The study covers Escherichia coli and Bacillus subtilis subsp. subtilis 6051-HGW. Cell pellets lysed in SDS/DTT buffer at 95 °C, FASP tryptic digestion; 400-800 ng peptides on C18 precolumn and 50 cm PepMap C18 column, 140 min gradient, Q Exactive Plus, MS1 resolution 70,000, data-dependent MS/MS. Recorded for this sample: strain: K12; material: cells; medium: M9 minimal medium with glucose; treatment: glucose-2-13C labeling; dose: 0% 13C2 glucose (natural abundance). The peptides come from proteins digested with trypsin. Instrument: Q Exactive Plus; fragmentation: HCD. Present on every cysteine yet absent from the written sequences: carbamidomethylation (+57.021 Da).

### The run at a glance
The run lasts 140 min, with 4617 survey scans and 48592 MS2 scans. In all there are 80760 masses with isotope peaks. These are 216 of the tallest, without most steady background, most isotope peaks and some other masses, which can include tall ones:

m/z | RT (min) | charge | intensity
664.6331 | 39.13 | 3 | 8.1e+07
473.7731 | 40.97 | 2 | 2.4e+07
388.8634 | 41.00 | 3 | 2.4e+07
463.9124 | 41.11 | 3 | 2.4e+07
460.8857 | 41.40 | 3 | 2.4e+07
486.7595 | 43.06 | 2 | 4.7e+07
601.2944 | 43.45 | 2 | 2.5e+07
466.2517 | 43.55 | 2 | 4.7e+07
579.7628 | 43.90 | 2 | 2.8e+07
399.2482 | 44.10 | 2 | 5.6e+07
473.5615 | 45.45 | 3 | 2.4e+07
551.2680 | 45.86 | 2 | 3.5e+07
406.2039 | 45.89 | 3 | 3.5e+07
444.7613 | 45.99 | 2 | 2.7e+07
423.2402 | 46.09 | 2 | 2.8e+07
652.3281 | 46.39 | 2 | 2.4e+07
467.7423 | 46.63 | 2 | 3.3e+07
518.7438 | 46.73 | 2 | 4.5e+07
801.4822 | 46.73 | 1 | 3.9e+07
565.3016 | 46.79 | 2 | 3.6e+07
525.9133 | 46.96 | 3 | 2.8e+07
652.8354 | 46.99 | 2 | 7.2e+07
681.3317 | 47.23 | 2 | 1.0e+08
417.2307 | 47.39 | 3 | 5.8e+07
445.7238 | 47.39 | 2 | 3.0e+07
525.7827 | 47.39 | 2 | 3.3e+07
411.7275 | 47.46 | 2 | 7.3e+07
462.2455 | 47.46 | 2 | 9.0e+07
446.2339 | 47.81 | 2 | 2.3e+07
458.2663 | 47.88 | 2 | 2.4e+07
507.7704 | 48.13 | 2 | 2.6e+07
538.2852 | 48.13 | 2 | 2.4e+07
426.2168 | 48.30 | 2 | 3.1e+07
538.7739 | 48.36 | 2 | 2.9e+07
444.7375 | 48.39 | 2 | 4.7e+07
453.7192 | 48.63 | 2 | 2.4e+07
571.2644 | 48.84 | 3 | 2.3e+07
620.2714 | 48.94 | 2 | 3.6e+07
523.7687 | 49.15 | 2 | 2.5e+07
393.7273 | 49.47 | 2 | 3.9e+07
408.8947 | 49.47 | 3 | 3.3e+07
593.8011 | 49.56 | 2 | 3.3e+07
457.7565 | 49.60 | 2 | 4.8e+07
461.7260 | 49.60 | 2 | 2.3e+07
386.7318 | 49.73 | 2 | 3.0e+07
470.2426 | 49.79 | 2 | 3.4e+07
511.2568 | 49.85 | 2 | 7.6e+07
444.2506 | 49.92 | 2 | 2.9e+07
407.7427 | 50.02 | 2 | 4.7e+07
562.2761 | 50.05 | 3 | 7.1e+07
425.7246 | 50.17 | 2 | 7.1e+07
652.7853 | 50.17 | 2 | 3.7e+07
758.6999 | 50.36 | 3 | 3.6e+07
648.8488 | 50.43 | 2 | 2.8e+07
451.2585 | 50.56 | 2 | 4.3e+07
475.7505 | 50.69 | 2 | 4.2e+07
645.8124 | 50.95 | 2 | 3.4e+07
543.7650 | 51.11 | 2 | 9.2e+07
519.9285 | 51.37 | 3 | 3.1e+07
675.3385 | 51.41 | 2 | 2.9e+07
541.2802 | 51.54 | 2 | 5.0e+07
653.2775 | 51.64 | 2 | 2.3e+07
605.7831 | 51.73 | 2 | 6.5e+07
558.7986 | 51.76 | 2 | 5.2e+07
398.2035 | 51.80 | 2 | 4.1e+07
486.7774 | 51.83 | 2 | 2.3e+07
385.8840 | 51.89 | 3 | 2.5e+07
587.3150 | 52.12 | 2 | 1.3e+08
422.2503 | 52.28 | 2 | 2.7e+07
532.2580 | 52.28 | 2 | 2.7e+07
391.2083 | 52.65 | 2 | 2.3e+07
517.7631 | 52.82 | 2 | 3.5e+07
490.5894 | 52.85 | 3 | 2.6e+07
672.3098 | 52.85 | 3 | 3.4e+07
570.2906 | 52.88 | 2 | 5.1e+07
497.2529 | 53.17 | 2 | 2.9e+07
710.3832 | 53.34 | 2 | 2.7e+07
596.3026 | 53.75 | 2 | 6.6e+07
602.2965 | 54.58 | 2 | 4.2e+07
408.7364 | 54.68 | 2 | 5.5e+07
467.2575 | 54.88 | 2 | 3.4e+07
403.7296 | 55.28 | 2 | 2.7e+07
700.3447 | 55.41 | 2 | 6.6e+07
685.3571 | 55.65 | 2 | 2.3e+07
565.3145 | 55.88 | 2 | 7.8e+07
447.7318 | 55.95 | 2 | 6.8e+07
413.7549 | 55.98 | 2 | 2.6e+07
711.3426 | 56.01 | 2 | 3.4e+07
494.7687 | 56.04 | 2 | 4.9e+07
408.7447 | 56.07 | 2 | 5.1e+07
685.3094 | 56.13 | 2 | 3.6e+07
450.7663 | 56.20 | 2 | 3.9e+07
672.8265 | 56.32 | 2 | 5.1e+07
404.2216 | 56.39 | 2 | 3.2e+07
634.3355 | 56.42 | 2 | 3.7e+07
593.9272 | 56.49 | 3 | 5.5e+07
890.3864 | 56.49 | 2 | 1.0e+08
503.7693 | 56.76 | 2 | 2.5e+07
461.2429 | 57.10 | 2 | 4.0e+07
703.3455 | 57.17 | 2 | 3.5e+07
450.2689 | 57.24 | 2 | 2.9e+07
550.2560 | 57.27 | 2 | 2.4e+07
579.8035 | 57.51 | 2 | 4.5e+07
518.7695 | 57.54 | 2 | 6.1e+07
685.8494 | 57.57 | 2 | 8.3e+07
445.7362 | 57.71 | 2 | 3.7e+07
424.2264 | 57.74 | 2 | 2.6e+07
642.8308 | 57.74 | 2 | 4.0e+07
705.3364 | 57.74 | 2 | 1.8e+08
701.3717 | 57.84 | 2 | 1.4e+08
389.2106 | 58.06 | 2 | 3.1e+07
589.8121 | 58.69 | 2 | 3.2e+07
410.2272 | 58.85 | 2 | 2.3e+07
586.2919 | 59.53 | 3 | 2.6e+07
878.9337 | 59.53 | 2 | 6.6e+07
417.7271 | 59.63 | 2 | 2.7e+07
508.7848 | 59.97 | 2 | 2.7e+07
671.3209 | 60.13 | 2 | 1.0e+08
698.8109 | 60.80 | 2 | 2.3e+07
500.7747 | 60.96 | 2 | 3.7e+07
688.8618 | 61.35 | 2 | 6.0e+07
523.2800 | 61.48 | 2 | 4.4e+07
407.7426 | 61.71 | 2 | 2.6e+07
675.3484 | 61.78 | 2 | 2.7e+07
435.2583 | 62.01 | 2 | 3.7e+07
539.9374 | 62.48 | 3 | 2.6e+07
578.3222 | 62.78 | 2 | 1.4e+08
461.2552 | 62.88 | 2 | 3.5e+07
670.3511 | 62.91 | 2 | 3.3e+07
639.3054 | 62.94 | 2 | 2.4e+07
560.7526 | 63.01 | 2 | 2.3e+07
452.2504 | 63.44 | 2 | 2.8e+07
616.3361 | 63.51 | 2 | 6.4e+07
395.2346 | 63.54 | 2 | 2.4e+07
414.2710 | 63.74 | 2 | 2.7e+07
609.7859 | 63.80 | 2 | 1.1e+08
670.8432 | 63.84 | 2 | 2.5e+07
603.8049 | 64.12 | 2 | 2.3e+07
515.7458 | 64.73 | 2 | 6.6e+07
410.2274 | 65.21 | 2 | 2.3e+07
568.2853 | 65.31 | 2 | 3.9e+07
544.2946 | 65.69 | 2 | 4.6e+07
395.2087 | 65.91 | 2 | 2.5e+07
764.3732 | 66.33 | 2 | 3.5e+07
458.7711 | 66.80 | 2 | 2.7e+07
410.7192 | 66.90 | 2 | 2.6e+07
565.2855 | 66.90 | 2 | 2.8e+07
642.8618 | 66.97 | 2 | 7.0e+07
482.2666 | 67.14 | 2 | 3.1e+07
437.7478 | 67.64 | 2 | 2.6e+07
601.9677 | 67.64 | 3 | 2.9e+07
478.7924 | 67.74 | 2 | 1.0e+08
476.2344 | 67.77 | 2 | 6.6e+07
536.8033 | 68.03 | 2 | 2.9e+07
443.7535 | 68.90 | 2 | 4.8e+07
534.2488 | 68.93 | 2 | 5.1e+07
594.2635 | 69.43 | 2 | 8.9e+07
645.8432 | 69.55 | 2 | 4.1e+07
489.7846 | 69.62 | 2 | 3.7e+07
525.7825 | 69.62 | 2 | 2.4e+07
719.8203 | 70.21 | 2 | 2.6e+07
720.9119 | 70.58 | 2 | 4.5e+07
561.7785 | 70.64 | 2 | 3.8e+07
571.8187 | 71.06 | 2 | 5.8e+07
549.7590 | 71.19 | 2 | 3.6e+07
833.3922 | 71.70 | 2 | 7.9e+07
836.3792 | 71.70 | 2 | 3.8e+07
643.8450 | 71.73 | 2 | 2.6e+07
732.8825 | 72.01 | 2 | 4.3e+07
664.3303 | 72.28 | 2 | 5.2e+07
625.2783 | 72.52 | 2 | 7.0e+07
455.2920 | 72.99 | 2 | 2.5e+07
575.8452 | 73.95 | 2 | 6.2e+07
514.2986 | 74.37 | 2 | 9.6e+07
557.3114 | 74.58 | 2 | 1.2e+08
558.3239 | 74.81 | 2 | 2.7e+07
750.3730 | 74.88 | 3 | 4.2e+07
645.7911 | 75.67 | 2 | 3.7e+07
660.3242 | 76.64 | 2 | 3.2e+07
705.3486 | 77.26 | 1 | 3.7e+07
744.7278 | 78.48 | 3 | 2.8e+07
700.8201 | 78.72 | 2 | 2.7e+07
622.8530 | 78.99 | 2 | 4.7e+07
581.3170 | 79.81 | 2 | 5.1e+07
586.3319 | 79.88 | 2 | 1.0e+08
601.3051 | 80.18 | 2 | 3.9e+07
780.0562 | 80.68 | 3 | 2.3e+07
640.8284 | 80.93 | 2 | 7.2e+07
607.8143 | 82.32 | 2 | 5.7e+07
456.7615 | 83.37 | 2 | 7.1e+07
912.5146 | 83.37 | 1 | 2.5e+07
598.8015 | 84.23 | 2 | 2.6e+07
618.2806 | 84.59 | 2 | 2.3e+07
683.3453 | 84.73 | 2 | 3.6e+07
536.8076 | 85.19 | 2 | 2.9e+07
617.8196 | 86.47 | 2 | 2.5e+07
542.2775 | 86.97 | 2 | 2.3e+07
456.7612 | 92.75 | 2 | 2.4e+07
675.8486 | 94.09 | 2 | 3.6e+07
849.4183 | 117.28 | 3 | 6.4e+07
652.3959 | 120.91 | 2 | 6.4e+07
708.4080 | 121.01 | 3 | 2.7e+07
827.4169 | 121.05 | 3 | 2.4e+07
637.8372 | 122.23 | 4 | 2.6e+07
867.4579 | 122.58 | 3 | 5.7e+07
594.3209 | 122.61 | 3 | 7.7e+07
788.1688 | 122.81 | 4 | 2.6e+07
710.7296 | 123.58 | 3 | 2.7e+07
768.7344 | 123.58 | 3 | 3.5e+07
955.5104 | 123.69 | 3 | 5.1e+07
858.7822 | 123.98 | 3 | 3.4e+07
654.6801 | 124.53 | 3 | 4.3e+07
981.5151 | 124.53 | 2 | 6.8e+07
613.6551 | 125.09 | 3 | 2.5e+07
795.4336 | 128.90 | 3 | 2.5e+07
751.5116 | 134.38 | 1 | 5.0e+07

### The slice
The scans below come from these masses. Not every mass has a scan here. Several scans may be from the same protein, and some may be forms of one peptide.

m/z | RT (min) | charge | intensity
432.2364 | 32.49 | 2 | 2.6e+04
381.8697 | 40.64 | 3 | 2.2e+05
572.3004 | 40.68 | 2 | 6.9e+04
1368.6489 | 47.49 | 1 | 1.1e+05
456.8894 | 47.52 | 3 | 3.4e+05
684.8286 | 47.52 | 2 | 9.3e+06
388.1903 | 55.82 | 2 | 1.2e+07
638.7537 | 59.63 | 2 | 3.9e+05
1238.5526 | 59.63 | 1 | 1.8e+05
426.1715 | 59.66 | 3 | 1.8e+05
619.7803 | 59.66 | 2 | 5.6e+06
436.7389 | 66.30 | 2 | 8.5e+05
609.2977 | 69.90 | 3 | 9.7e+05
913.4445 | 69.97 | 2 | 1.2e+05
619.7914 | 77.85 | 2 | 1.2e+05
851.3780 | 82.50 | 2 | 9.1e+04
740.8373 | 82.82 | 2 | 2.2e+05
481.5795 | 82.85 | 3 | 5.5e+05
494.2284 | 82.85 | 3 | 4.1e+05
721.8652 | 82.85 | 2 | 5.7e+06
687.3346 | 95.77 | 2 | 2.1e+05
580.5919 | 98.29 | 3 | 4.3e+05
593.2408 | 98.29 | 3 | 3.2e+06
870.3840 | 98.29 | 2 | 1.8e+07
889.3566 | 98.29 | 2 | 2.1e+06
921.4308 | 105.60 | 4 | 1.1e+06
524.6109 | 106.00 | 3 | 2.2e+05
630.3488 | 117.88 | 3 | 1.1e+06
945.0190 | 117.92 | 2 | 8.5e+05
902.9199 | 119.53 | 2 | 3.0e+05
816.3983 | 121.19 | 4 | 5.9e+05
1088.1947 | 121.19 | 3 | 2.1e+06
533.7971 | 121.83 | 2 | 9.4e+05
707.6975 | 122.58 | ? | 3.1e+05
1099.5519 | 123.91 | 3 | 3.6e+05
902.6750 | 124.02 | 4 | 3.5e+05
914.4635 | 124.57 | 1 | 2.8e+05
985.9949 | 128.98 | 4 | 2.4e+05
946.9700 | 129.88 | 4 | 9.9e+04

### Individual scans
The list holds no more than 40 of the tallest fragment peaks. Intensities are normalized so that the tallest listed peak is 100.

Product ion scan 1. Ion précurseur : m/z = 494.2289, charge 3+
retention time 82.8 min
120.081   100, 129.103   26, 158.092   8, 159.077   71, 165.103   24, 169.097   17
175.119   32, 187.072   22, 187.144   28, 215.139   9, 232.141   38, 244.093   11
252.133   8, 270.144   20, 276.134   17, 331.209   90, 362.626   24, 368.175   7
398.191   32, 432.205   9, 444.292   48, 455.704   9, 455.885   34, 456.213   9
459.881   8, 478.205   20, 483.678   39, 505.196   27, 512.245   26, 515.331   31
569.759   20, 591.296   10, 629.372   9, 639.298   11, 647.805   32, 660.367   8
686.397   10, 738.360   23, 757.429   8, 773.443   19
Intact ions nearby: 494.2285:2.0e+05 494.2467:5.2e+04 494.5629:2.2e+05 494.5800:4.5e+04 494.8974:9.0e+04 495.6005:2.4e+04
Marked peaks: 175.119 y1 +R, 232.141 y2 +G, 331.209 y3 +V, 444.292 y4 +L, 515.331 y5 +A, 629.372 y6 +N, 686.397 y7 +G, 757.429 y8 +A, 455.704 y9(2+) +D(ca), 512.245 y10(2+) +I, 569.759 y11(2+) +D, 647.805 y13(2+) +GV, 432.205 y13(3+), 455.885 y14(3+) +A, 187.072 b2 +DA, 244.093 b3 +G, 158.092 y1-NH3, 639.298 y13-NH3(2+), 159.077 a2
Potential peptides:
  DAGVDIDAGNALVGR plus a calcium ion in place of two protons (+37.947 Da), site not determined - 90%

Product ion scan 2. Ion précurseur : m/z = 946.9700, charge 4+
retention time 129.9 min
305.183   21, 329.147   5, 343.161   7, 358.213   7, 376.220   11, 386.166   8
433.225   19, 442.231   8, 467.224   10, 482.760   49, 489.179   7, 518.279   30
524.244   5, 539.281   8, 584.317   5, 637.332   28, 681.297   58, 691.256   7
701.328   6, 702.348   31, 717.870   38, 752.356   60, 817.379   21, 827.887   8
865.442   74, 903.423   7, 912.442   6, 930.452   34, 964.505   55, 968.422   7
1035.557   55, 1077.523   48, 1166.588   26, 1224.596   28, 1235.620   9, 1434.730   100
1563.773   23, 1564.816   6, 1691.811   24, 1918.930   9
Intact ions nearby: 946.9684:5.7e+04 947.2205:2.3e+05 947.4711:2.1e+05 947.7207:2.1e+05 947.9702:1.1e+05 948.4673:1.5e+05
Marked peaks: 305.183 y3 +TGK, 376.220 y4 +A, 539.281 y5 +Y, 702.348 y6 +Y, 817.379 y7 +D, 930.452 y8 +L, 1077.523 y9 +F, 1224.596 y10 +F, 1434.730 y12 +PL, 717.870 y12(2+), 1563.773 y13 +E, 1691.811 y15 +GA, 1918.930 y17 +VQ, 467.224 b4, 524.244 b5 +G, 637.332 b6 +I, 752.356 b7 +D, 865.442 b8 +L, 433.225 b8(2+), 964.505 b9 +V, 482.760 b9(2+), 1035.557 b10 +A, 518.279 b10(2+), 1166.588 b11 +M, 827.887 b15(2+), 358.213 y4-H2O, 343.161 y6-NH3(2+), 912.442 y8-H2O, 329.147 VND internal, 386.166 QGAE internal, 442.231 VNDL internal, 489.179 CVND internal
Potential peptides:
  HDTIGIDLVAMCVNDLVVQGAEPLFFLDYYATGK - 99%

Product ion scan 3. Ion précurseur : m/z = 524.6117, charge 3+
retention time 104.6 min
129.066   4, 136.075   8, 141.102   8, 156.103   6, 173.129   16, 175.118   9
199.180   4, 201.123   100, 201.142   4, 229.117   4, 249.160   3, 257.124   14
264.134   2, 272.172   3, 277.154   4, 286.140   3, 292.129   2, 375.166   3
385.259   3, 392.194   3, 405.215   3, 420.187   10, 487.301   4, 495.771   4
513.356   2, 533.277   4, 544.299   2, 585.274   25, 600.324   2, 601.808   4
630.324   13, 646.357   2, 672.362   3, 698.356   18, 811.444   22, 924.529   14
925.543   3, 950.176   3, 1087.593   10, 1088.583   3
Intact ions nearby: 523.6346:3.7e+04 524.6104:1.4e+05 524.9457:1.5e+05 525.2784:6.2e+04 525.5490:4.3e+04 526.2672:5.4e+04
Marked peaks: 175.118 y1 +R, 585.274 y5, 698.356 y6 +I, 811.444 y7 +I, 924.529 y8 +I, 1087.593 y9 +Y, 544.299 y9(2+), 672.362 y12(2+) +GAQ, 229.117 b2 +DI, 286.140 b3 +G, 201.123 a2, 129.066 GA internal, 249.160 YI-CO internal, 257.124 GAQ internal, 264.134 QY-CO internal, 277.154 YI internal, 292.129 QY internal, 405.215 QYI internal, 420.187 GAQY internal, 136.075 immonium Y
Potential peptides:
  DIGAQYIIIGHSER - 99%

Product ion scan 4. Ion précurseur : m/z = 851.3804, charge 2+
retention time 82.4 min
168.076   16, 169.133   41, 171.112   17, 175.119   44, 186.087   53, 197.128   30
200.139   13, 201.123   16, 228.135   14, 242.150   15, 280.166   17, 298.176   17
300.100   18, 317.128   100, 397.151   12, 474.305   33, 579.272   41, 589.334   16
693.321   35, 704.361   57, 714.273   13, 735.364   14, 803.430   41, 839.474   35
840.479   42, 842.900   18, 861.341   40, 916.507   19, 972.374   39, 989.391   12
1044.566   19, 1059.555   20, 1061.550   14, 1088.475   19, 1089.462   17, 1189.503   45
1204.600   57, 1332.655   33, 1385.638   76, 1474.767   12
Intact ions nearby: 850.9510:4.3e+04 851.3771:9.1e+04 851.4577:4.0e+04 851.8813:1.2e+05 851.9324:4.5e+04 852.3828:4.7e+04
Marked peaks: 714.273 y7, 861.341 y8 +F, 989.391 y9 +Q, 1088.475 y10 +V, 1189.503 y11 +T, 1385.638 y13 +PV, 693.321 y13(2+), 186.087 b2 +QG, 317.128 b3 +M, 972.374 y9-NH3, 168.076 b2-H2O, 300.100 b3-NH3, 397.151 b4-NH3, 169.133 PV-CO internal, 197.128 PV internal, 200.139 VQ-CO internal, 201.123 VT internal, 228.135 VQ internal, 280.166 PVT-H2O internal, 298.176 PVT internal
Potential peptides:
  QGMPVTVQFGDEAGHE - 90%

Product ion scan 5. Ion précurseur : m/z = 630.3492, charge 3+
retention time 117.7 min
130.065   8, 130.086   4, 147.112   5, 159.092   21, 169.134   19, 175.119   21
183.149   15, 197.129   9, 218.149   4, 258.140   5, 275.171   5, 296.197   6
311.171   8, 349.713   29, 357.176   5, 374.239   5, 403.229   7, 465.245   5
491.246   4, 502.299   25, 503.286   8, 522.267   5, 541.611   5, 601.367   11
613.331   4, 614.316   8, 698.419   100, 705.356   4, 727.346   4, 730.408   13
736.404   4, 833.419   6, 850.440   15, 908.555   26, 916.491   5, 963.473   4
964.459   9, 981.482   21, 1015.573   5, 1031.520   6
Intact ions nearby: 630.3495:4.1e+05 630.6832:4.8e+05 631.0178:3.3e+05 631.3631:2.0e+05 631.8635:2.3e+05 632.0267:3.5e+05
Marked peaks: 175.119 y1 +R, 403.229 y3 +ID, 502.299 y4 +V, 601.367 y5 +V, 698.419 y6 +P, 349.713 y6(2+), 908.555 y8 +PI, 736.404 b9, 850.440 b10 +N, 981.482 b11 +M, 465.245 b6-H2O, 522.267 b7-H2O, 833.419 b10-NH3, 963.473 b11-H2O, 964.459 b11-NH3, 169.134 PV-CO internal, 197.129 PV internal, 296.197 PVV internal, 311.171 PVN internal
Potential peptides:
  AGPGSLGPVNMPIPVVIDR - 90%

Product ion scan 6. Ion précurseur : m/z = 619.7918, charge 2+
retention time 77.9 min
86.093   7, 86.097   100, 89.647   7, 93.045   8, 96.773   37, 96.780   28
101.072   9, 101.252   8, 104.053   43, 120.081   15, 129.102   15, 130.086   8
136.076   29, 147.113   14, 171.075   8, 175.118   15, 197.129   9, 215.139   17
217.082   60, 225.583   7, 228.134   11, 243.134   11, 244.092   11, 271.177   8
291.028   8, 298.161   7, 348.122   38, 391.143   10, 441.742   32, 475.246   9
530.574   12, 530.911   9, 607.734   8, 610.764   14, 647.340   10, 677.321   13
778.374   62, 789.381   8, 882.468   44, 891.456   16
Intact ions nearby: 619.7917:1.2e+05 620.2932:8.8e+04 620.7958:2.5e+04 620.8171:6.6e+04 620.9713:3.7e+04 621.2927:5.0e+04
Marked peaks: 147.113 y1 +K, 475.246 y4 +AEQ, 677.321 y6 +AM, 778.374 y7 +T, 891.456 y8 +L, 217.082 b2 +TD, 348.122 b3 +M, 129.102 y1-H2O, 130.086 y1-NH3, 197.129 LT-H2O internal, 215.139 LT internal, 86.097 immonium L/I, 101.072 immonium Q, 104.053 immonium M
Potential peptides:
  TDMLTAMAEQK - 99%

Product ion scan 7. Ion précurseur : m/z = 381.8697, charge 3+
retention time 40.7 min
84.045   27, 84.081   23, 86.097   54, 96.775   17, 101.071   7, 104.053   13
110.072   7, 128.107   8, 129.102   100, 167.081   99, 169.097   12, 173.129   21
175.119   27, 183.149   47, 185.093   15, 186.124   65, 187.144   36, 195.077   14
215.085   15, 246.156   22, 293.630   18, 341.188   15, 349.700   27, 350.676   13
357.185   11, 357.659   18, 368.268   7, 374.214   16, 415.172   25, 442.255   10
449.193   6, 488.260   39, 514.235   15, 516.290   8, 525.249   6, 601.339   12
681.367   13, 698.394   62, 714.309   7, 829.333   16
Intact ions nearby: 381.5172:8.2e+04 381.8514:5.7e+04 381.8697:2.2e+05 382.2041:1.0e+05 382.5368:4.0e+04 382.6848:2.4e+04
Marked peaks: 175.119 y1 +R, 246.156 y2 +A, 374.214 y3 +Q, 488.260 y4 +N, 601.339 y5 +I, 698.394 y6 +P, 349.700 y6(2+), 442.255 y8(2+) +GK, 357.185 y3-NH3, 681.367 y6-NH3, 341.188 y6-NH3(2+), 525.249 b5-H2O, 84.045 immonium E-H2O, 84.081 immonium K-NH3, 86.097 immonium L/I, 101.071 immonium Q, 104.053 immonium M
Potential peptides:
  EMGKPINQAR - 99%

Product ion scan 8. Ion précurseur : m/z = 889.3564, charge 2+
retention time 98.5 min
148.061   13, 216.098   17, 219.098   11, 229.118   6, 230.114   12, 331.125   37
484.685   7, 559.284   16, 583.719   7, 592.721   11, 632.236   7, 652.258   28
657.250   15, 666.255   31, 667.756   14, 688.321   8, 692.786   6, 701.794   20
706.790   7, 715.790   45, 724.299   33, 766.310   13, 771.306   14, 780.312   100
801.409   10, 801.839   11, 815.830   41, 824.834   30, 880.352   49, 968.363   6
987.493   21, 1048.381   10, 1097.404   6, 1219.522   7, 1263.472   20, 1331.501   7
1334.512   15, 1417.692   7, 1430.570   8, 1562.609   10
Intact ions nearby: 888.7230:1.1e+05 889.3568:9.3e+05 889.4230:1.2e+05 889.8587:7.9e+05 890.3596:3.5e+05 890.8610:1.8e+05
Marked peaks: 148.061 y1 +E, 219.098 y2 +A, 1048.381 y9, 1263.472 y11 +SQ, 1334.512 y12 +A, 1562.609 y14 +DL, 216.098 b2 +SQ, 331.125 b3 +D, 1097.404 b10, 1331.501 b12 +SF, 1430.570 b13 +V, 880.352 parent-H2O(2+)
Potential peptides:
  SQDLASQAEESFVEAE and a calcium ion in place of two protons (+37.947 Da), position not fixed by the fragments - 90%

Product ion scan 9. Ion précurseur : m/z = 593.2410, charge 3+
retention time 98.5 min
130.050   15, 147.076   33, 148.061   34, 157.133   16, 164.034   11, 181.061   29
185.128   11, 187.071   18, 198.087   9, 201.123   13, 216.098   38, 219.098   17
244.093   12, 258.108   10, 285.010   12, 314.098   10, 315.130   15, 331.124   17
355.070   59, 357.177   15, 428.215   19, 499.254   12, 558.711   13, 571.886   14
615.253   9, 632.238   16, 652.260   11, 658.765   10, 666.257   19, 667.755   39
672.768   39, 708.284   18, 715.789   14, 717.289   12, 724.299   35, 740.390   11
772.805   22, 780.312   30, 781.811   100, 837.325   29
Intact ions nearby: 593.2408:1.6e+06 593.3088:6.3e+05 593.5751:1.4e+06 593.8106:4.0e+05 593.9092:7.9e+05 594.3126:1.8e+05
Marked peaks: 148.061 y1 +E, 219.098 y2 +A, 632.238 y5 +FVE(k), 216.098 b2 +SQ, 331.124 b3 +D, 130.050 y1-H2O, 198.087 b2-H2O, 314.098 b3-NH3
Potential peptides:
  SQDLASQAEESFVEAE with a potassium ion in place of a proton (+37.956 Da) (unlocalised) - 40%

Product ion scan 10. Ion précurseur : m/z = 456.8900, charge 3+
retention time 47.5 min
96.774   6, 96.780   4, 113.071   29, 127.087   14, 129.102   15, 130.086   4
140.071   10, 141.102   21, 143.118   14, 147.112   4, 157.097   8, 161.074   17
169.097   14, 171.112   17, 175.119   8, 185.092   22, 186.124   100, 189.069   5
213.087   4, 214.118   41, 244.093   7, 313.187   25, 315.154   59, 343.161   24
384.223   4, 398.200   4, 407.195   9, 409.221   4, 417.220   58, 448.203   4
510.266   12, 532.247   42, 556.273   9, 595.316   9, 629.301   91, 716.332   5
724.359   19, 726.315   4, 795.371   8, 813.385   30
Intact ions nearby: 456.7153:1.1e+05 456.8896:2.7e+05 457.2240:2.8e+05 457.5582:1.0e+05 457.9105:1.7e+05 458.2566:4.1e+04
Marked peaks: 175.119 y1 +R, 417.220 y4 +GQG, 532.247 y5 +D, 629.301 y6 +P, 315.154 y6(2+), 716.332 y7 +S, 813.385 y8 +P, 407.195 y8(2+), 214.118 b2 +NV, 313.187 b3 +V, 384.223 b4 +A, 556.273 b6 +GD, 795.371 y8-H2O, 186.124 a2, 143.118 VA-CO internal, 157.097 PS-CO internal, 171.112 VA internal, 185.092 PS internal, 213.087 DP internal, 244.093 AGD internal, 343.161 VAGD internal
Potential peptides:
  NVVAGDPSPDGQGR - 99%

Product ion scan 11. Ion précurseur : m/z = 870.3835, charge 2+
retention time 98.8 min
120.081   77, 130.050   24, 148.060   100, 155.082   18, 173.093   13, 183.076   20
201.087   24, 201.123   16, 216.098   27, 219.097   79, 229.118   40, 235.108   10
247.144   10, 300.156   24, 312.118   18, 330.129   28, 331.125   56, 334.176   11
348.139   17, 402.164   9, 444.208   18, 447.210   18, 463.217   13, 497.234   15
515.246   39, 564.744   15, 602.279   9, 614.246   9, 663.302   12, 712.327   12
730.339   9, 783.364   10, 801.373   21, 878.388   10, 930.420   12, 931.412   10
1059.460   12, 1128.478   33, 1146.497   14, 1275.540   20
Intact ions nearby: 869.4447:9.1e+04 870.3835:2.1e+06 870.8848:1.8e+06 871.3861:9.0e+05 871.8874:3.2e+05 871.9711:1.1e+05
Against scan 8, the neutral mass is about 37.95 Da lighter. Shared peaks include that scan's b2, b3, y1 and y2. Moved by the same mass: scan 8's b10 to 1059.460.
Marked peaks: 148.060 y1 +E, 219.097 y2 +A, 348.139 y3 +E, 447.210 y4 +V, 216.098 b2 +SQ, 331.125 b3 +D, 444.208 b4 +L, 515.246 b5 +A, 602.279 b6 +S, 730.339 b7 +Q, 801.373 b8 +A, 930.420 b9 +E, 1059.460 b10 +E, 1146.497 b11 +S, 130.050 y1-H2O, 201.087 y2-H2O, 330.129 y3-H2O, 663.302 y6-H2O, 497.234 b5-H2O, 712.327 b7-H2O, 783.364 b8-H2O, 1128.478 b11-H2O, 1275.540 b12-H2O, 201.123 DL-CO internal, 229.118 DL internal, 235.108 SF internal, 247.144 FV internal, 300.156 DLA internal, 334.176 SFV internal, 463.217 ESFV internal, 120.081 immonium F
Potential peptides:
  SQDLASQAEESFVEAE - 99%

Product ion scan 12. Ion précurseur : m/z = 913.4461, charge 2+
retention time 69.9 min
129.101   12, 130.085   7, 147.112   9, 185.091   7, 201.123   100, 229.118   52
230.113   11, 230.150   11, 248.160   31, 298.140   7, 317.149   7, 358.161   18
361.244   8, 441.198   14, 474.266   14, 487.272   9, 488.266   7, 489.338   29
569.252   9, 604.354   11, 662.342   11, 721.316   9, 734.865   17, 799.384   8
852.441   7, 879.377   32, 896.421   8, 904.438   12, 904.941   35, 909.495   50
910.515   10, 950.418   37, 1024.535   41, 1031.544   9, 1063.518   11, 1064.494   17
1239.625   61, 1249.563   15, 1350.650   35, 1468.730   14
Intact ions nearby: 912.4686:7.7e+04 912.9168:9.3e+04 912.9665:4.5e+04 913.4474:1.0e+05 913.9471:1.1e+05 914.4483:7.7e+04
Marked peaks: 147.112 y1 +K, 248.160 y2 +T, 361.244 y3 +L, 489.338 y4 +K, 909.495 y8, 1024.535 y9 +D, 1239.625 y11 +SQ, 1468.730 y13 +TQ, 734.865 y13(2+), 799.384 y14(2+) +E, 229.118 b2 +DL, 358.161 b3 +E, 129.101 y1-H2O, 130.085 y1-NH3, 230.150 y2-H2O, 1350.650 y12-NH3, 441.198 b4-H2O, 569.252 b5-H2O, 201.123 a2, 904.438 parent-H2O(2+), 904.941 parent-NH3(2+), 230.113 TQ internal
Potential peptides:
  DLETQSQDGTFDKLTK - 99%

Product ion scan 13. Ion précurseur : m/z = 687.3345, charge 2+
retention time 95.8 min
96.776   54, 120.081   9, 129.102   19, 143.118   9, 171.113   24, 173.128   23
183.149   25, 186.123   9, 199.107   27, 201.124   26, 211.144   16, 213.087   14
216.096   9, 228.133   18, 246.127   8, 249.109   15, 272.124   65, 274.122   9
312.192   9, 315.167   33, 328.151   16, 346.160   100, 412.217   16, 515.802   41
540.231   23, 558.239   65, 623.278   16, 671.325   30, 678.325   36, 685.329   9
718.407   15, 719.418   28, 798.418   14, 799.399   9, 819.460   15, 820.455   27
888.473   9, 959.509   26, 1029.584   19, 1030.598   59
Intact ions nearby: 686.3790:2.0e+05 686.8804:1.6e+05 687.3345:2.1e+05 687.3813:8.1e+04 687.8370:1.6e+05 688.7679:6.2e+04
Marked peaks: 249.109 y2 +TE, 346.160 y3 +P, 558.239 y5 +PD, 671.325 y6 +I, 228.133 b2 +LN, 328.151 y3-H2O, 540.231 y5-H2O, 412.217 b4-H2O, 685.329 b6-H2O, 798.418 b7-H2O, 799.399 b7-NH3, 678.325 parent-H2O(2+)
Potential peptides:
  LNTTLCIPDPTE - 90%

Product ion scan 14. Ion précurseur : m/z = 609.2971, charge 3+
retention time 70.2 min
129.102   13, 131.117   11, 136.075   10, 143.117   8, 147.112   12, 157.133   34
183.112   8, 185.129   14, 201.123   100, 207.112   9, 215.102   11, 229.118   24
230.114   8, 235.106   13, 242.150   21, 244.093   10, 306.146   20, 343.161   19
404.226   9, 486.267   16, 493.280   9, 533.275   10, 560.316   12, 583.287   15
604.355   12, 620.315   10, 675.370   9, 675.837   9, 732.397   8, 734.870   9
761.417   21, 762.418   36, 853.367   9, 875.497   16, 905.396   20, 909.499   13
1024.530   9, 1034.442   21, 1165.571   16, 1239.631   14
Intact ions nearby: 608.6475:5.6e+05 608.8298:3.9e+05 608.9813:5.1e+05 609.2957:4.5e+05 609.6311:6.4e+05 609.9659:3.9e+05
The same neutral mass as scan 12, at another charge and at about the same time. Shared peaks include that scan's b2, y1, y8, y9, y11 and y13(2+).
Marked peaks: 147.112 y1 +K, 604.355 y5, 909.499 y8 +GTF, 1024.530 y9 +D, 1239.631 y11 +SQ, 620.315 y11(2+), 734.870 y13(2+) +TQ, 229.118 b2 +DL, 129.102 y1-H2O, 675.837 y12-NH3(2+), 201.123 a2, 306.146 GTF internal
Potential peptides:
  DLETQSQDGTFDKLTK - 90%

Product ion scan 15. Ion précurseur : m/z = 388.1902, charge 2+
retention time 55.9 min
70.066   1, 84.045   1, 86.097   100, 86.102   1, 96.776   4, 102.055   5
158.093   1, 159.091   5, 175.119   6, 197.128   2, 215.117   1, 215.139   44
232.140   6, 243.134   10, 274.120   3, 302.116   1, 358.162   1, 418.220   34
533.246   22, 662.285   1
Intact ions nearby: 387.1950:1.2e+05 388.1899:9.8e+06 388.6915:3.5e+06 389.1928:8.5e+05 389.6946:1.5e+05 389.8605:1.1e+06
Marked peaks: no ion series assigned
Potential peptides: no peptide assigned

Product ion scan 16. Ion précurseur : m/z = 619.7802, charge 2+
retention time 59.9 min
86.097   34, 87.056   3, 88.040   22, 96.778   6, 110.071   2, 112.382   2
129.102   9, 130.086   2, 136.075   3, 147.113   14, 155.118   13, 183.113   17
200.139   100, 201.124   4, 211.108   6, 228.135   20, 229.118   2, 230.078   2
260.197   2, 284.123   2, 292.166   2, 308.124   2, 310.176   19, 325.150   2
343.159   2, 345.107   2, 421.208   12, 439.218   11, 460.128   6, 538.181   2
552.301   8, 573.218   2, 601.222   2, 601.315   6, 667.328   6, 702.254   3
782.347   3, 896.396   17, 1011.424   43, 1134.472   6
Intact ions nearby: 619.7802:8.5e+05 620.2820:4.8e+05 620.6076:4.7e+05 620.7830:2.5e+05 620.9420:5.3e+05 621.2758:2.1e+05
Marked peaks: 147.113 y1 +K, 310.176 y2 +Y, 439.218 y3 +E, 552.301 y4 +I, 667.328 y5 +D, 896.396 y7 +ND, 1011.424 y8 +D, 228.135 b2 +NL, 343.159 b3 +D, 129.102 y1-H2O, 130.086 y1-NH3, 292.166 y2-H2O, 421.208 y3-H2O, 211.108 b2-NH3, 325.150 b3-H2O, 87.056 a1, 200.139 a2, 201.124 LD-CO internal, 229.118 LD internal, 230.078 DN internal, 460.128 DNDD internal, 86.097 immonium L/I, 88.040 immonium D, 136.075 immonium Y
Potential peptides:
  NLDNDDIEYK - 99%

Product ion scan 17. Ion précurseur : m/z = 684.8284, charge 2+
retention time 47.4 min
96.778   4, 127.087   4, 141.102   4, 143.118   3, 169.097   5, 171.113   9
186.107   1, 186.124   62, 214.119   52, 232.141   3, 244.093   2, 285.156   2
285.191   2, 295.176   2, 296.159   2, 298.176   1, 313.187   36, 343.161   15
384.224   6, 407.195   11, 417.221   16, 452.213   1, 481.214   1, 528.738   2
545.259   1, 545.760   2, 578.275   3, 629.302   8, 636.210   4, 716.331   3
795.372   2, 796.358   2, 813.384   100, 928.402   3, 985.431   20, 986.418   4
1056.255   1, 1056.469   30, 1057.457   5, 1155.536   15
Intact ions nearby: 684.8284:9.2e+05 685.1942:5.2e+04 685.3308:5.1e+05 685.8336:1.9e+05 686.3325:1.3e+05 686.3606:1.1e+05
The same neutral mass as scan 10, in a different charge state and at about the same time. The peaks in common include scan 10's b2, b3, b4, y4, y6, y7, y8 and y8(2+).
Marked peaks: 232.141 y2 +GR, 417.221 y4 +GQ, 629.302 y6 +PD, 716.331 y7 +S, 813.384 y8 +P, 407.195 y8(2+), 985.431 y10 +GD, 1056.469 y11 +A, 528.738 y11(2+), 1155.536 y12 +V, 578.275 y12(2+), 214.119 b2 +NV, 313.187 b3 +V, 384.224 b4 +A, 795.372 y8-H2O, 796.358 y8-NH3, 295.176 b3-H2O, 296.159 b3-NH3, 186.124 a2, 285.191 a3, 143.118 VA-CO internal, 171.113 VA internal, 244.093 AGD internal, 343.161 VAGD internal
Potential peptides:
  NVVAGDPSPDGQGR - 99%

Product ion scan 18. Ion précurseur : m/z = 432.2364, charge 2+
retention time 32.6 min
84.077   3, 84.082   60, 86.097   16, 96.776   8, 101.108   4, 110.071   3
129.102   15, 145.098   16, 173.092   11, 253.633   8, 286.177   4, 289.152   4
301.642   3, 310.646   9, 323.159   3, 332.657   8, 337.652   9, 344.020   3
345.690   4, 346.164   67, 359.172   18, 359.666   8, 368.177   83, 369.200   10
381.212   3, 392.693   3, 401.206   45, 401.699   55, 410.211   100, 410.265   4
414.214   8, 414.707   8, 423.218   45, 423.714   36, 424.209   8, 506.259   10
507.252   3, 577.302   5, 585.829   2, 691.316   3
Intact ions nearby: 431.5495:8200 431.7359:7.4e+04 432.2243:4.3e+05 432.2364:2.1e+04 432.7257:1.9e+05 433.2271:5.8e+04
Marked peaks: 369.200 y3 +HGR, 506.259 y4 +H, 253.633 y4(2+), 577.302 y5 +A, 289.152 y5(2+), 345.690 y6(2+) +I, 381.212 y7(2+) +A, 173.092 b2 +TA, 286.177 b3 +I, 145.098 a2, 423.218 parent-NH3(2+), 86.097 immonium L/I, 110.071 immonium H
Potential peptides:
  TAIAHHGR as its M+1 isotope - 65%

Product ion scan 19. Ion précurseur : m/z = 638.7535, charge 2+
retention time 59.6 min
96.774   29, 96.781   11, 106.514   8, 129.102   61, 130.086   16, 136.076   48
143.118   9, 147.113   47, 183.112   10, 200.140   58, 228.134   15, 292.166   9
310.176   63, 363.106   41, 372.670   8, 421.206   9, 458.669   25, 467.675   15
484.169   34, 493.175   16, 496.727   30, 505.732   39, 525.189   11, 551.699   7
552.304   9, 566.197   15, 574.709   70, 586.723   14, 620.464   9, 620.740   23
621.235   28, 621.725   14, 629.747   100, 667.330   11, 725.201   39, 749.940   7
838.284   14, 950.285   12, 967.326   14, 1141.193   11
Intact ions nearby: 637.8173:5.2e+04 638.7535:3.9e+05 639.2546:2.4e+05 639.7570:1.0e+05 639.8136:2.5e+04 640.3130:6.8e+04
Against scan 16, this peptide measures about 37.95 Da heavier. Shared peaks include that scan's b2, y1, y2, y4 and y5.
Marked peaks: 147.113 y1 +K, 310.176 y2 +Y, 552.304 y4 +IE, 667.330 y5 +D, 525.189 y8(2+) +D(ca)ND, 228.134 b2 +NL, 725.201 b6, 838.284 b7 +I, 967.326 b8 +E, 129.102 y1-H2O, 130.086 y1-NH3, 292.166 y2-H2O, 421.206 y3-H2O, 200.140 a2, 629.747 parent-H2O(2+), 136.076 immonium Y
Potential peptides:
  NLDNDDIEYK with a calcium ion in place of two protons (+37.947 Da); the site is not settled - 90%

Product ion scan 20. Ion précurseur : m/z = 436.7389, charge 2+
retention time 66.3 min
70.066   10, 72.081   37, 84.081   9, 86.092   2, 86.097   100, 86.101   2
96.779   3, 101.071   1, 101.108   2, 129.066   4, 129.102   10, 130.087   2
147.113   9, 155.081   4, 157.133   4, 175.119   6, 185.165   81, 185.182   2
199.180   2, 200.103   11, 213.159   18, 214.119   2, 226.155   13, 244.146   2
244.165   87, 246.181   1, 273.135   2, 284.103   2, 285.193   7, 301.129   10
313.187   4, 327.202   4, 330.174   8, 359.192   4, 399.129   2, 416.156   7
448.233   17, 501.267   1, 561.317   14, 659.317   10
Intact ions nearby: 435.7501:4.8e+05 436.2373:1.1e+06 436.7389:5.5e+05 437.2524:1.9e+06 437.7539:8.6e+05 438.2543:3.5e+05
Marked peaks: 147.113 y1 +K, 244.165 y2 +P, 359.192 y3 +D, 213.159 b2 +VL, 129.102 y1-H2O, 130.087 y1-NH3, 226.155 y2-H2O, 185.165 a2, 70.066 immonium P, 72.081 immonium V, 84.081 immonium K-NH3, 86.097 immonium L/I, 101.108 immonium K
Potential peptides:
  VLTAEDPK - 65%
  LVNWDPK as its M+1 isotope - 10%
Probable second peptide in the scan: AGALIMAAR (2+), giving 129.066 b2, 175.119 y1, 200.103 b3, 313.187 b4, 448.233 y4, 561.317 y5

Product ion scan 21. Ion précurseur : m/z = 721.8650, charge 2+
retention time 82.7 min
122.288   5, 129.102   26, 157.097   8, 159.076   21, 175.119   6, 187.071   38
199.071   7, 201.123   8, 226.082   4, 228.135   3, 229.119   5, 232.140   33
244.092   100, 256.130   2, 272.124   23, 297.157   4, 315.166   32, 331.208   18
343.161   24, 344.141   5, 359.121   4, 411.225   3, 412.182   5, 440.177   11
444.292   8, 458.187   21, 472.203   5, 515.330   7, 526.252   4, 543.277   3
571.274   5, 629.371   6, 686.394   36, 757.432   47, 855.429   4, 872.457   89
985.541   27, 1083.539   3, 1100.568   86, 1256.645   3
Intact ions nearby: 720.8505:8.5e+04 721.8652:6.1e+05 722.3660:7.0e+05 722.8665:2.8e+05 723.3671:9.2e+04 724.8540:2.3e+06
Against scan 1, the neutral mass is about 37.95 Da lighter. Shared peaks include that scan's y1, y2, y3, y4, y5, y6, y7 and y8.
Marked peaks: 175.119 y1 +R, 232.140 y2 +G, 331.208 y3 +V, 444.292 y4 +L, 515.330 y5 +A, 629.371 y6 +N, 686.394 y7 +G, 757.432 y8 +A, 872.457 y9 +D, 985.541 y10 +I, 1100.568 y11 +D, 187.071 b2 +DA, 244.092 b3 +G, 343.161 b4 +V, 458.187 b5 +D, 571.274 b6 +I, 855.429 y9-NH3, 1083.539 y11-NH3, 226.082 b3-H2O, 440.177 b5-H2O, 159.076 a2, 315.166 a4, 543.277 a6, 129.102 GV-CO internal, 157.097 GV internal, 201.123 DI-CO internal, 228.135 AGV internal, 229.119 DI internal, 272.124 GVD internal
Potential peptides:
  DAGVDIDAGNALVGR - 99%

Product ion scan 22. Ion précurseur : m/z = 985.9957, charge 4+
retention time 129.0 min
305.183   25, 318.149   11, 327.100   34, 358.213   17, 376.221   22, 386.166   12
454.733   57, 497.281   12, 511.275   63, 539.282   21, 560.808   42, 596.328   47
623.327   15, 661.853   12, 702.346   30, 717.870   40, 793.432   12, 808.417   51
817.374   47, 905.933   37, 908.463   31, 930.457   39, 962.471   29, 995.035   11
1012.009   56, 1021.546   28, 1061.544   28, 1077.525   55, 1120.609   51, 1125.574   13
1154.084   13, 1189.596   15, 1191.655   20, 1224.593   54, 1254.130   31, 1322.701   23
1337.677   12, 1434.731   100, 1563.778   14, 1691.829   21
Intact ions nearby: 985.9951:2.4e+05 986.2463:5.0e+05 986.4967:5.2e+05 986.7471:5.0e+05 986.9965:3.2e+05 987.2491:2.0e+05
Against scan 2, the neutral mass is about 156.10 Da heavier. The peaks in common include that scan's y7, y8, y9, y10, y12, y12(2+), y13 and y15. Moved by the same mass, divided by the ion's charge: scan 2's b4 to 623.327 (b5 here), b6 to 793.432 (b7 here), b7 to 908.463 (b8 here), b8 to 1021.546 (b9 here), b8(2+) to 511.275 (b9(2+) here).
Marked peaks: 305.183 y3 +TGK, 376.221 y4 +A, 539.282 y5 +Y, 702.346 y6 +Y, 817.374 y7 +D, 930.457 y8 +L, 1077.525 y9 +F, 1224.593 y10 +F, 1337.677 y11 +L, 1434.731 y12 +P, 717.870 y12(2+), 1563.778 y13 +E, 1691.829 y15 +GA, 623.327 b5, 793.432 b7 +GI, 908.463 b8 +D, 454.733 b8(2+), 1021.546 b9 +L, 511.275 b9(2+), 1120.609 b10 +V, 560.808 b10(2+), 1191.655 b11 +A, 596.328 b11(2+), 1322.701 b12 +M, 661.853 b12(2+), 905.933 b16(2+), 962.471 b17(2+) +L, 1012.009 b18(2+) +V, 1061.544 b19(2+) +V, 1125.574 b20(2+) +Q, 1154.084 b21(2+) +G, 1189.596 b22(2+) +A, 1254.130 b23(2+) +E, 358.213 PLF internal, 386.166 QGAE internal
Potential peptides:
  RHDTIGIDLVAMCVNDLVVQGAEPLFFLDYYATGK - 99%

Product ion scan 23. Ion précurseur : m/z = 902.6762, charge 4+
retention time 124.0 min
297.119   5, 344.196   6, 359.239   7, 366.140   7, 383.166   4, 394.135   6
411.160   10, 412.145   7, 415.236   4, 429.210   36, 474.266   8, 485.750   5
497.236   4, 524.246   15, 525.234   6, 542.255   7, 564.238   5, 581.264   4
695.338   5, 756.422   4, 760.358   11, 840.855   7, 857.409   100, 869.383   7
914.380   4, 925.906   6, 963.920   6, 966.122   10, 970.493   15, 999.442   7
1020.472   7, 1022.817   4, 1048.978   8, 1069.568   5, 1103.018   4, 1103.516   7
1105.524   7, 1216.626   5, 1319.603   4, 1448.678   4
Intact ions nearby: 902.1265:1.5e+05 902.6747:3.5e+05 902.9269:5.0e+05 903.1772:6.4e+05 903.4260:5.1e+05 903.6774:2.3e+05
Marked peaks: 359.239 y3 +AIR, 474.266 y4 +D, 760.358 y7 +GND, 857.409 y8 +P, 429.210 y8(2+), 970.493 y9 +I, 485.750 y9(2+), 1069.568 y10 +V, 1216.626 y11 +F, 1448.678 y27(2+), 542.255 b5, 297.119 b3-H2O, 411.160 b4-H2O, 412.145 b4-NH3, 524.246 b5-H2O, 525.234 b5-NH3, 581.264 b6-H2O, 695.338 b7-NH3, 344.196 PVF internal, 415.236 PVFA internal
Potential peptides:
  EANNLGIPVFAIVDTNSDPDGVDFVIPGNDDAIR, carrying a calcium ion in place of two protons (+37.947 Da) at an undetermined site - 40%

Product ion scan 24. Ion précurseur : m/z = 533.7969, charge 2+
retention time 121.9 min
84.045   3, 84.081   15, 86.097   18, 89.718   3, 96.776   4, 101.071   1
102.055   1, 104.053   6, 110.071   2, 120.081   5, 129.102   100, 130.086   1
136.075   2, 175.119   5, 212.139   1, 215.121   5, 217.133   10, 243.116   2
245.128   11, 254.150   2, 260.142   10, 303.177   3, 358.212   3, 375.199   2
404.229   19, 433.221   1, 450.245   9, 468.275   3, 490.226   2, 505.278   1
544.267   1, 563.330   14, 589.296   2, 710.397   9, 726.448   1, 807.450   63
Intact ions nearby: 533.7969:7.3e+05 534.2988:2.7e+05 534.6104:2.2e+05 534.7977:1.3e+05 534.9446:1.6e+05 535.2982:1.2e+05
Marked peaks: 175.119 y1 +R, 303.177 y3 +GA, 450.245 y4 +F, 563.330 y5 +I, 710.397 y6 +F, 807.450 y7 +P, 404.229 y7(2+), 468.275 y8(2+) +K, 260.142 b2 +MK, 433.221 y4-NH3, 243.116 b2-NH3, 217.133 PF-CO internal, 245.128 PF internal, 358.212 PFI internal, 505.278 PFIF internal, 84.081 immonium K-NH3, 86.097 immonium L/I, 104.053 immonium M, 120.081 immonium F
Potential peptides:
  MKPFIFGAR - 99%

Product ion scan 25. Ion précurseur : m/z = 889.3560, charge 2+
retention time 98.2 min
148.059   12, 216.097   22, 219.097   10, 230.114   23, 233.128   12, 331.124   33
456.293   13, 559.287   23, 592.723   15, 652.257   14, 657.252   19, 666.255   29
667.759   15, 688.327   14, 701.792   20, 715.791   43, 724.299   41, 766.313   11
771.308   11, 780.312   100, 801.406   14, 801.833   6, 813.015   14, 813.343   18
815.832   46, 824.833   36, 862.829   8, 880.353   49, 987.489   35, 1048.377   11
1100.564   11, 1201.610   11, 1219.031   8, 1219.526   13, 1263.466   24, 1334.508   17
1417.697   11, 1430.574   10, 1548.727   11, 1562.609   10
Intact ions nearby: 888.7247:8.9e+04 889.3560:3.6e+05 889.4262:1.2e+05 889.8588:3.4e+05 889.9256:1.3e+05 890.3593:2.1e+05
Same precursor as scan 8 and at about the same time. A modification may sit on another residue here, which would move the fragments between the two sites. Shared peaks include that scan's b3, b13, y1, y2, y9, y11, y12 and y14.
Marked peaks: 148.059 y1 +E, 219.097 y2 +A, 1048.377 y9, 1263.466 y11 +SQ, 1334.508 y12 +A, 1562.609 y14 +DL, 216.097 b2 +SQ, 331.124 b3 +D, 1430.574 b13, 880.353 parent-H2O(2+)
Potential peptides:
  SQDLASQAEESFVEAE and a calcium ion in place of two protons (+37.947 Da), position not fixed by the fragments - 90%

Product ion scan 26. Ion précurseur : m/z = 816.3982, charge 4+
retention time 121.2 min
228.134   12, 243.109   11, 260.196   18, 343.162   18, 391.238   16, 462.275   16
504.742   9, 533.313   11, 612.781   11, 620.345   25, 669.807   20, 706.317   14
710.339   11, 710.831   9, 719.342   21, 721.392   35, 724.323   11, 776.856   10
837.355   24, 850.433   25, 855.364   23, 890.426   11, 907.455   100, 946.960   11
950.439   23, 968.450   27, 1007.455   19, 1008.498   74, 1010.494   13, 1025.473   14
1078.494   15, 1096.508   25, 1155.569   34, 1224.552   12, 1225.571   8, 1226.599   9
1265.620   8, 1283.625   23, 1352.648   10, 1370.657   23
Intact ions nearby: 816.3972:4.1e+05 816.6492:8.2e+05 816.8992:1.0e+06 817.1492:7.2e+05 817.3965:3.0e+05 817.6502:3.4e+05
Marked peaks: 260.196 y2 +LK, 391.238 y3 +M, 462.275 y4 +A, 533.313 y5 +A, 620.345 y6 +S, 721.392 y7 +T, 850.433 y8 +E, 907.455 y9 +G, 1008.498 y10 +T, 1155.569 y11 +F, 1226.599 y12 +A, 1283.625 y13 +G, 1370.657 y14 +S, 724.323 b7, 855.364 b8 +M, 968.450 b9 +L, 1025.473 b10 +G, 1096.508 b11 +A, 1224.552 b12 +Q, 612.781 b12(2+), 669.807 b13(2+) +N, 719.342 b14(2+) +V, 776.856 b15(2+) +D, 890.426 b17(2+) +LN, 946.960 b18(2+) +L, 1265.620 y13-H2O, 1352.648 y14-H2O, 706.317 b7-H2O, 837.355 b8-H2O, 950.439 b9-H2O, 1007.455 b10-H2O, 1078.494 b11-H2O, 710.339 b14-H2O(2+), 710.831 b14-NH3(2+), 228.134 LN internal, 243.109 QN internal, 343.162 DLN internal
Potential peptides:
  EAEGSHIMLGAQNVDLNLSGAFTGETSAAMLK - 99%

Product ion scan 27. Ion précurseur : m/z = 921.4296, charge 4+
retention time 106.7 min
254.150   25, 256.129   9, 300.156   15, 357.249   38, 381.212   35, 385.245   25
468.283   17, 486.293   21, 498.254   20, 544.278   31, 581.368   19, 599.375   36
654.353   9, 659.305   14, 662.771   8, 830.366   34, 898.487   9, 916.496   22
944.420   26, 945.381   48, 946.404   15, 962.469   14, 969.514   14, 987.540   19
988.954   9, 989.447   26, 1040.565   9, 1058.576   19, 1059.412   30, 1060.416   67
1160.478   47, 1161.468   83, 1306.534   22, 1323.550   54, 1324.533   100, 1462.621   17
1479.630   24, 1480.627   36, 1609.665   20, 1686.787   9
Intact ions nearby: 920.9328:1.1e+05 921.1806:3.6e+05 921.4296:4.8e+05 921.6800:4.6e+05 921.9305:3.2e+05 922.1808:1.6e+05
Marked peaks: no ion series assigned
Potential peptides: unidentified

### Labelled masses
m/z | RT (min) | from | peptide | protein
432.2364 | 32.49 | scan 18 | TAIAHHGR as its M+1 isotope (uncertain) | ydcY, if the peptide is right
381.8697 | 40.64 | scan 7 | EMGKPINQAR | sad
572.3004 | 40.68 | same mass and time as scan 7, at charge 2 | EMGKPINQAR | sad
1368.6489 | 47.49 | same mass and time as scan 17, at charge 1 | NVVAGDPSPDGQGR | proS
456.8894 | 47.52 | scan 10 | NVVAGDPSPDGQGR | proS
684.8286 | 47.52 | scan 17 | NVVAGDPSPDGQGR | proS
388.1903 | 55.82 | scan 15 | unlabelled | -
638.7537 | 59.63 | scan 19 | NLDNDDIEYK and a calcium ion in place of two protons (+37.947 Da), position not fixed by the fragments | proS
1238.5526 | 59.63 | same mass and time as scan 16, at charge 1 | NLDNDDIEYK | proS
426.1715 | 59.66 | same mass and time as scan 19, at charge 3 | NLDNDDIEYK plus a calcium ion in place of two protons (+37.947 Da), site not determined | proS
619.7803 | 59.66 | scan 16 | NLDNDDIEYK | proS
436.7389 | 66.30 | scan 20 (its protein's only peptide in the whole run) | VLTAEDPK (uncertain) | etfA, if the peptide is right (rests on one peptide)
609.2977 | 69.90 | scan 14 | DLETQSQDGTFDKLTK | rpsB
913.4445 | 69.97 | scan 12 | DLETQSQDGTFDKLTK | rpsB
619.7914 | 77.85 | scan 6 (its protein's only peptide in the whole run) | TDMLTAMAEQK | ulaR (rests on one peptide)
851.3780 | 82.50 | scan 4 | QGMPVTVQFGDEAGHE | ybhG
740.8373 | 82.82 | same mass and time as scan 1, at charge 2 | DAGVDIDAGNALVGR with a calcium ion in place of two protons (+37.947 Da) (unlocalised) | purM
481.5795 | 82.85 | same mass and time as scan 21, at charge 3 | DAGVDIDAGNALVGR | purM
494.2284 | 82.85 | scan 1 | DAGVDIDAGNALVGR + a calcium ion in place of two protons (+37.947 Da) (site open) | purM
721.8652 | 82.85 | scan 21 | DAGVDIDAGNALVGR | purM
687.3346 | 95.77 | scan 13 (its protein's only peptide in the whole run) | LNTTLCIPDPTE | trhO (rests on one peptide)
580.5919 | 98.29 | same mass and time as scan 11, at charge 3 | SQDLASQAEESFVEAE | rpsB
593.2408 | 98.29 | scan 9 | SQDLASQAEESFVEAE with a potassium ion in place of a proton (+37.956 Da); the site is not settled (only a guess) | rpsB, if the peptide is right
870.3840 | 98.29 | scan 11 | SQDLASQAEESFVEAE | rpsB
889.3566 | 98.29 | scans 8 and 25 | SQDLASQAEESFVEAE + a calcium ion in place of two protons (+37.947 Da) (site open) | rpsB
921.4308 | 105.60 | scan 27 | unlabelled | -
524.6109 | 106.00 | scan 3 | DIGAQYIIIGHSER | tpiA
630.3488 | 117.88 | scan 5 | AGPGSLGPVNMPIPVVIDR | proS
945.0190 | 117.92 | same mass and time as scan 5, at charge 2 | AGPGSLGPVNMPIPVVIDR | proS
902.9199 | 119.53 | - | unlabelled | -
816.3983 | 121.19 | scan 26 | EAEGSHIMLGAQNVDLNLSGAFTGETSAAMLK | tpiA
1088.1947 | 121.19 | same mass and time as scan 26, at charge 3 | EAEGSHIMLGAQNVDLNLSGAFTGETSAAMLK | tpiA
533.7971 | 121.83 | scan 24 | MKPFIFGAR | rpsB
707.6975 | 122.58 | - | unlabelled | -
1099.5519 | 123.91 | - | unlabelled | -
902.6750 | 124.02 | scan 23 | EANNLGIPVFAIVDTNSDPDGVDFVIPGNDDAIR and a calcium ion in place of two protons (+37.947 Da), position not fixed by the fragments (only a guess) | rpsB, if the peptide is right
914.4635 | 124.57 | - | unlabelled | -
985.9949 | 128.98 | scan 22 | RHDTIGIDLVAMCVNDLVVQGAEPLFFLDYYATGK | purM
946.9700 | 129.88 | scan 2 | HDTIGIDLVAMCVNDLVVQGAEPLFFLDYYATGK | purM

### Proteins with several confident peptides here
- Scans 1, 2, 21 and 22: 3 peptides of Phosphoribosylformylglycinamidine cyclo-ligase (purM, Q8XAC5). These scans cover residues 11-25 and 79-113 of its 345 residues.
- Scans 3 and 26: 2 peptides of Triosephosphate isomerase (tpiA, P0A860). These scans cover residues 53-98 of its 255 residues.
- Scans 5, 10, 16, 17 and 19: 3 peptides of Proline--tRNA ligase (proS, P16659). These scans cover residues 333-351, 389-402 and 538-547 of its 572 residues.
- Scans 8, 11, 12, 14, 24 and 25: 3 peptides of Small ribosomal subunit protein uS2 (rpsB, P0A7V2). These scans cover residues 27-35, 116-131 and 226-241 of its 241 residues. Scans 9 and 23 may belong here too.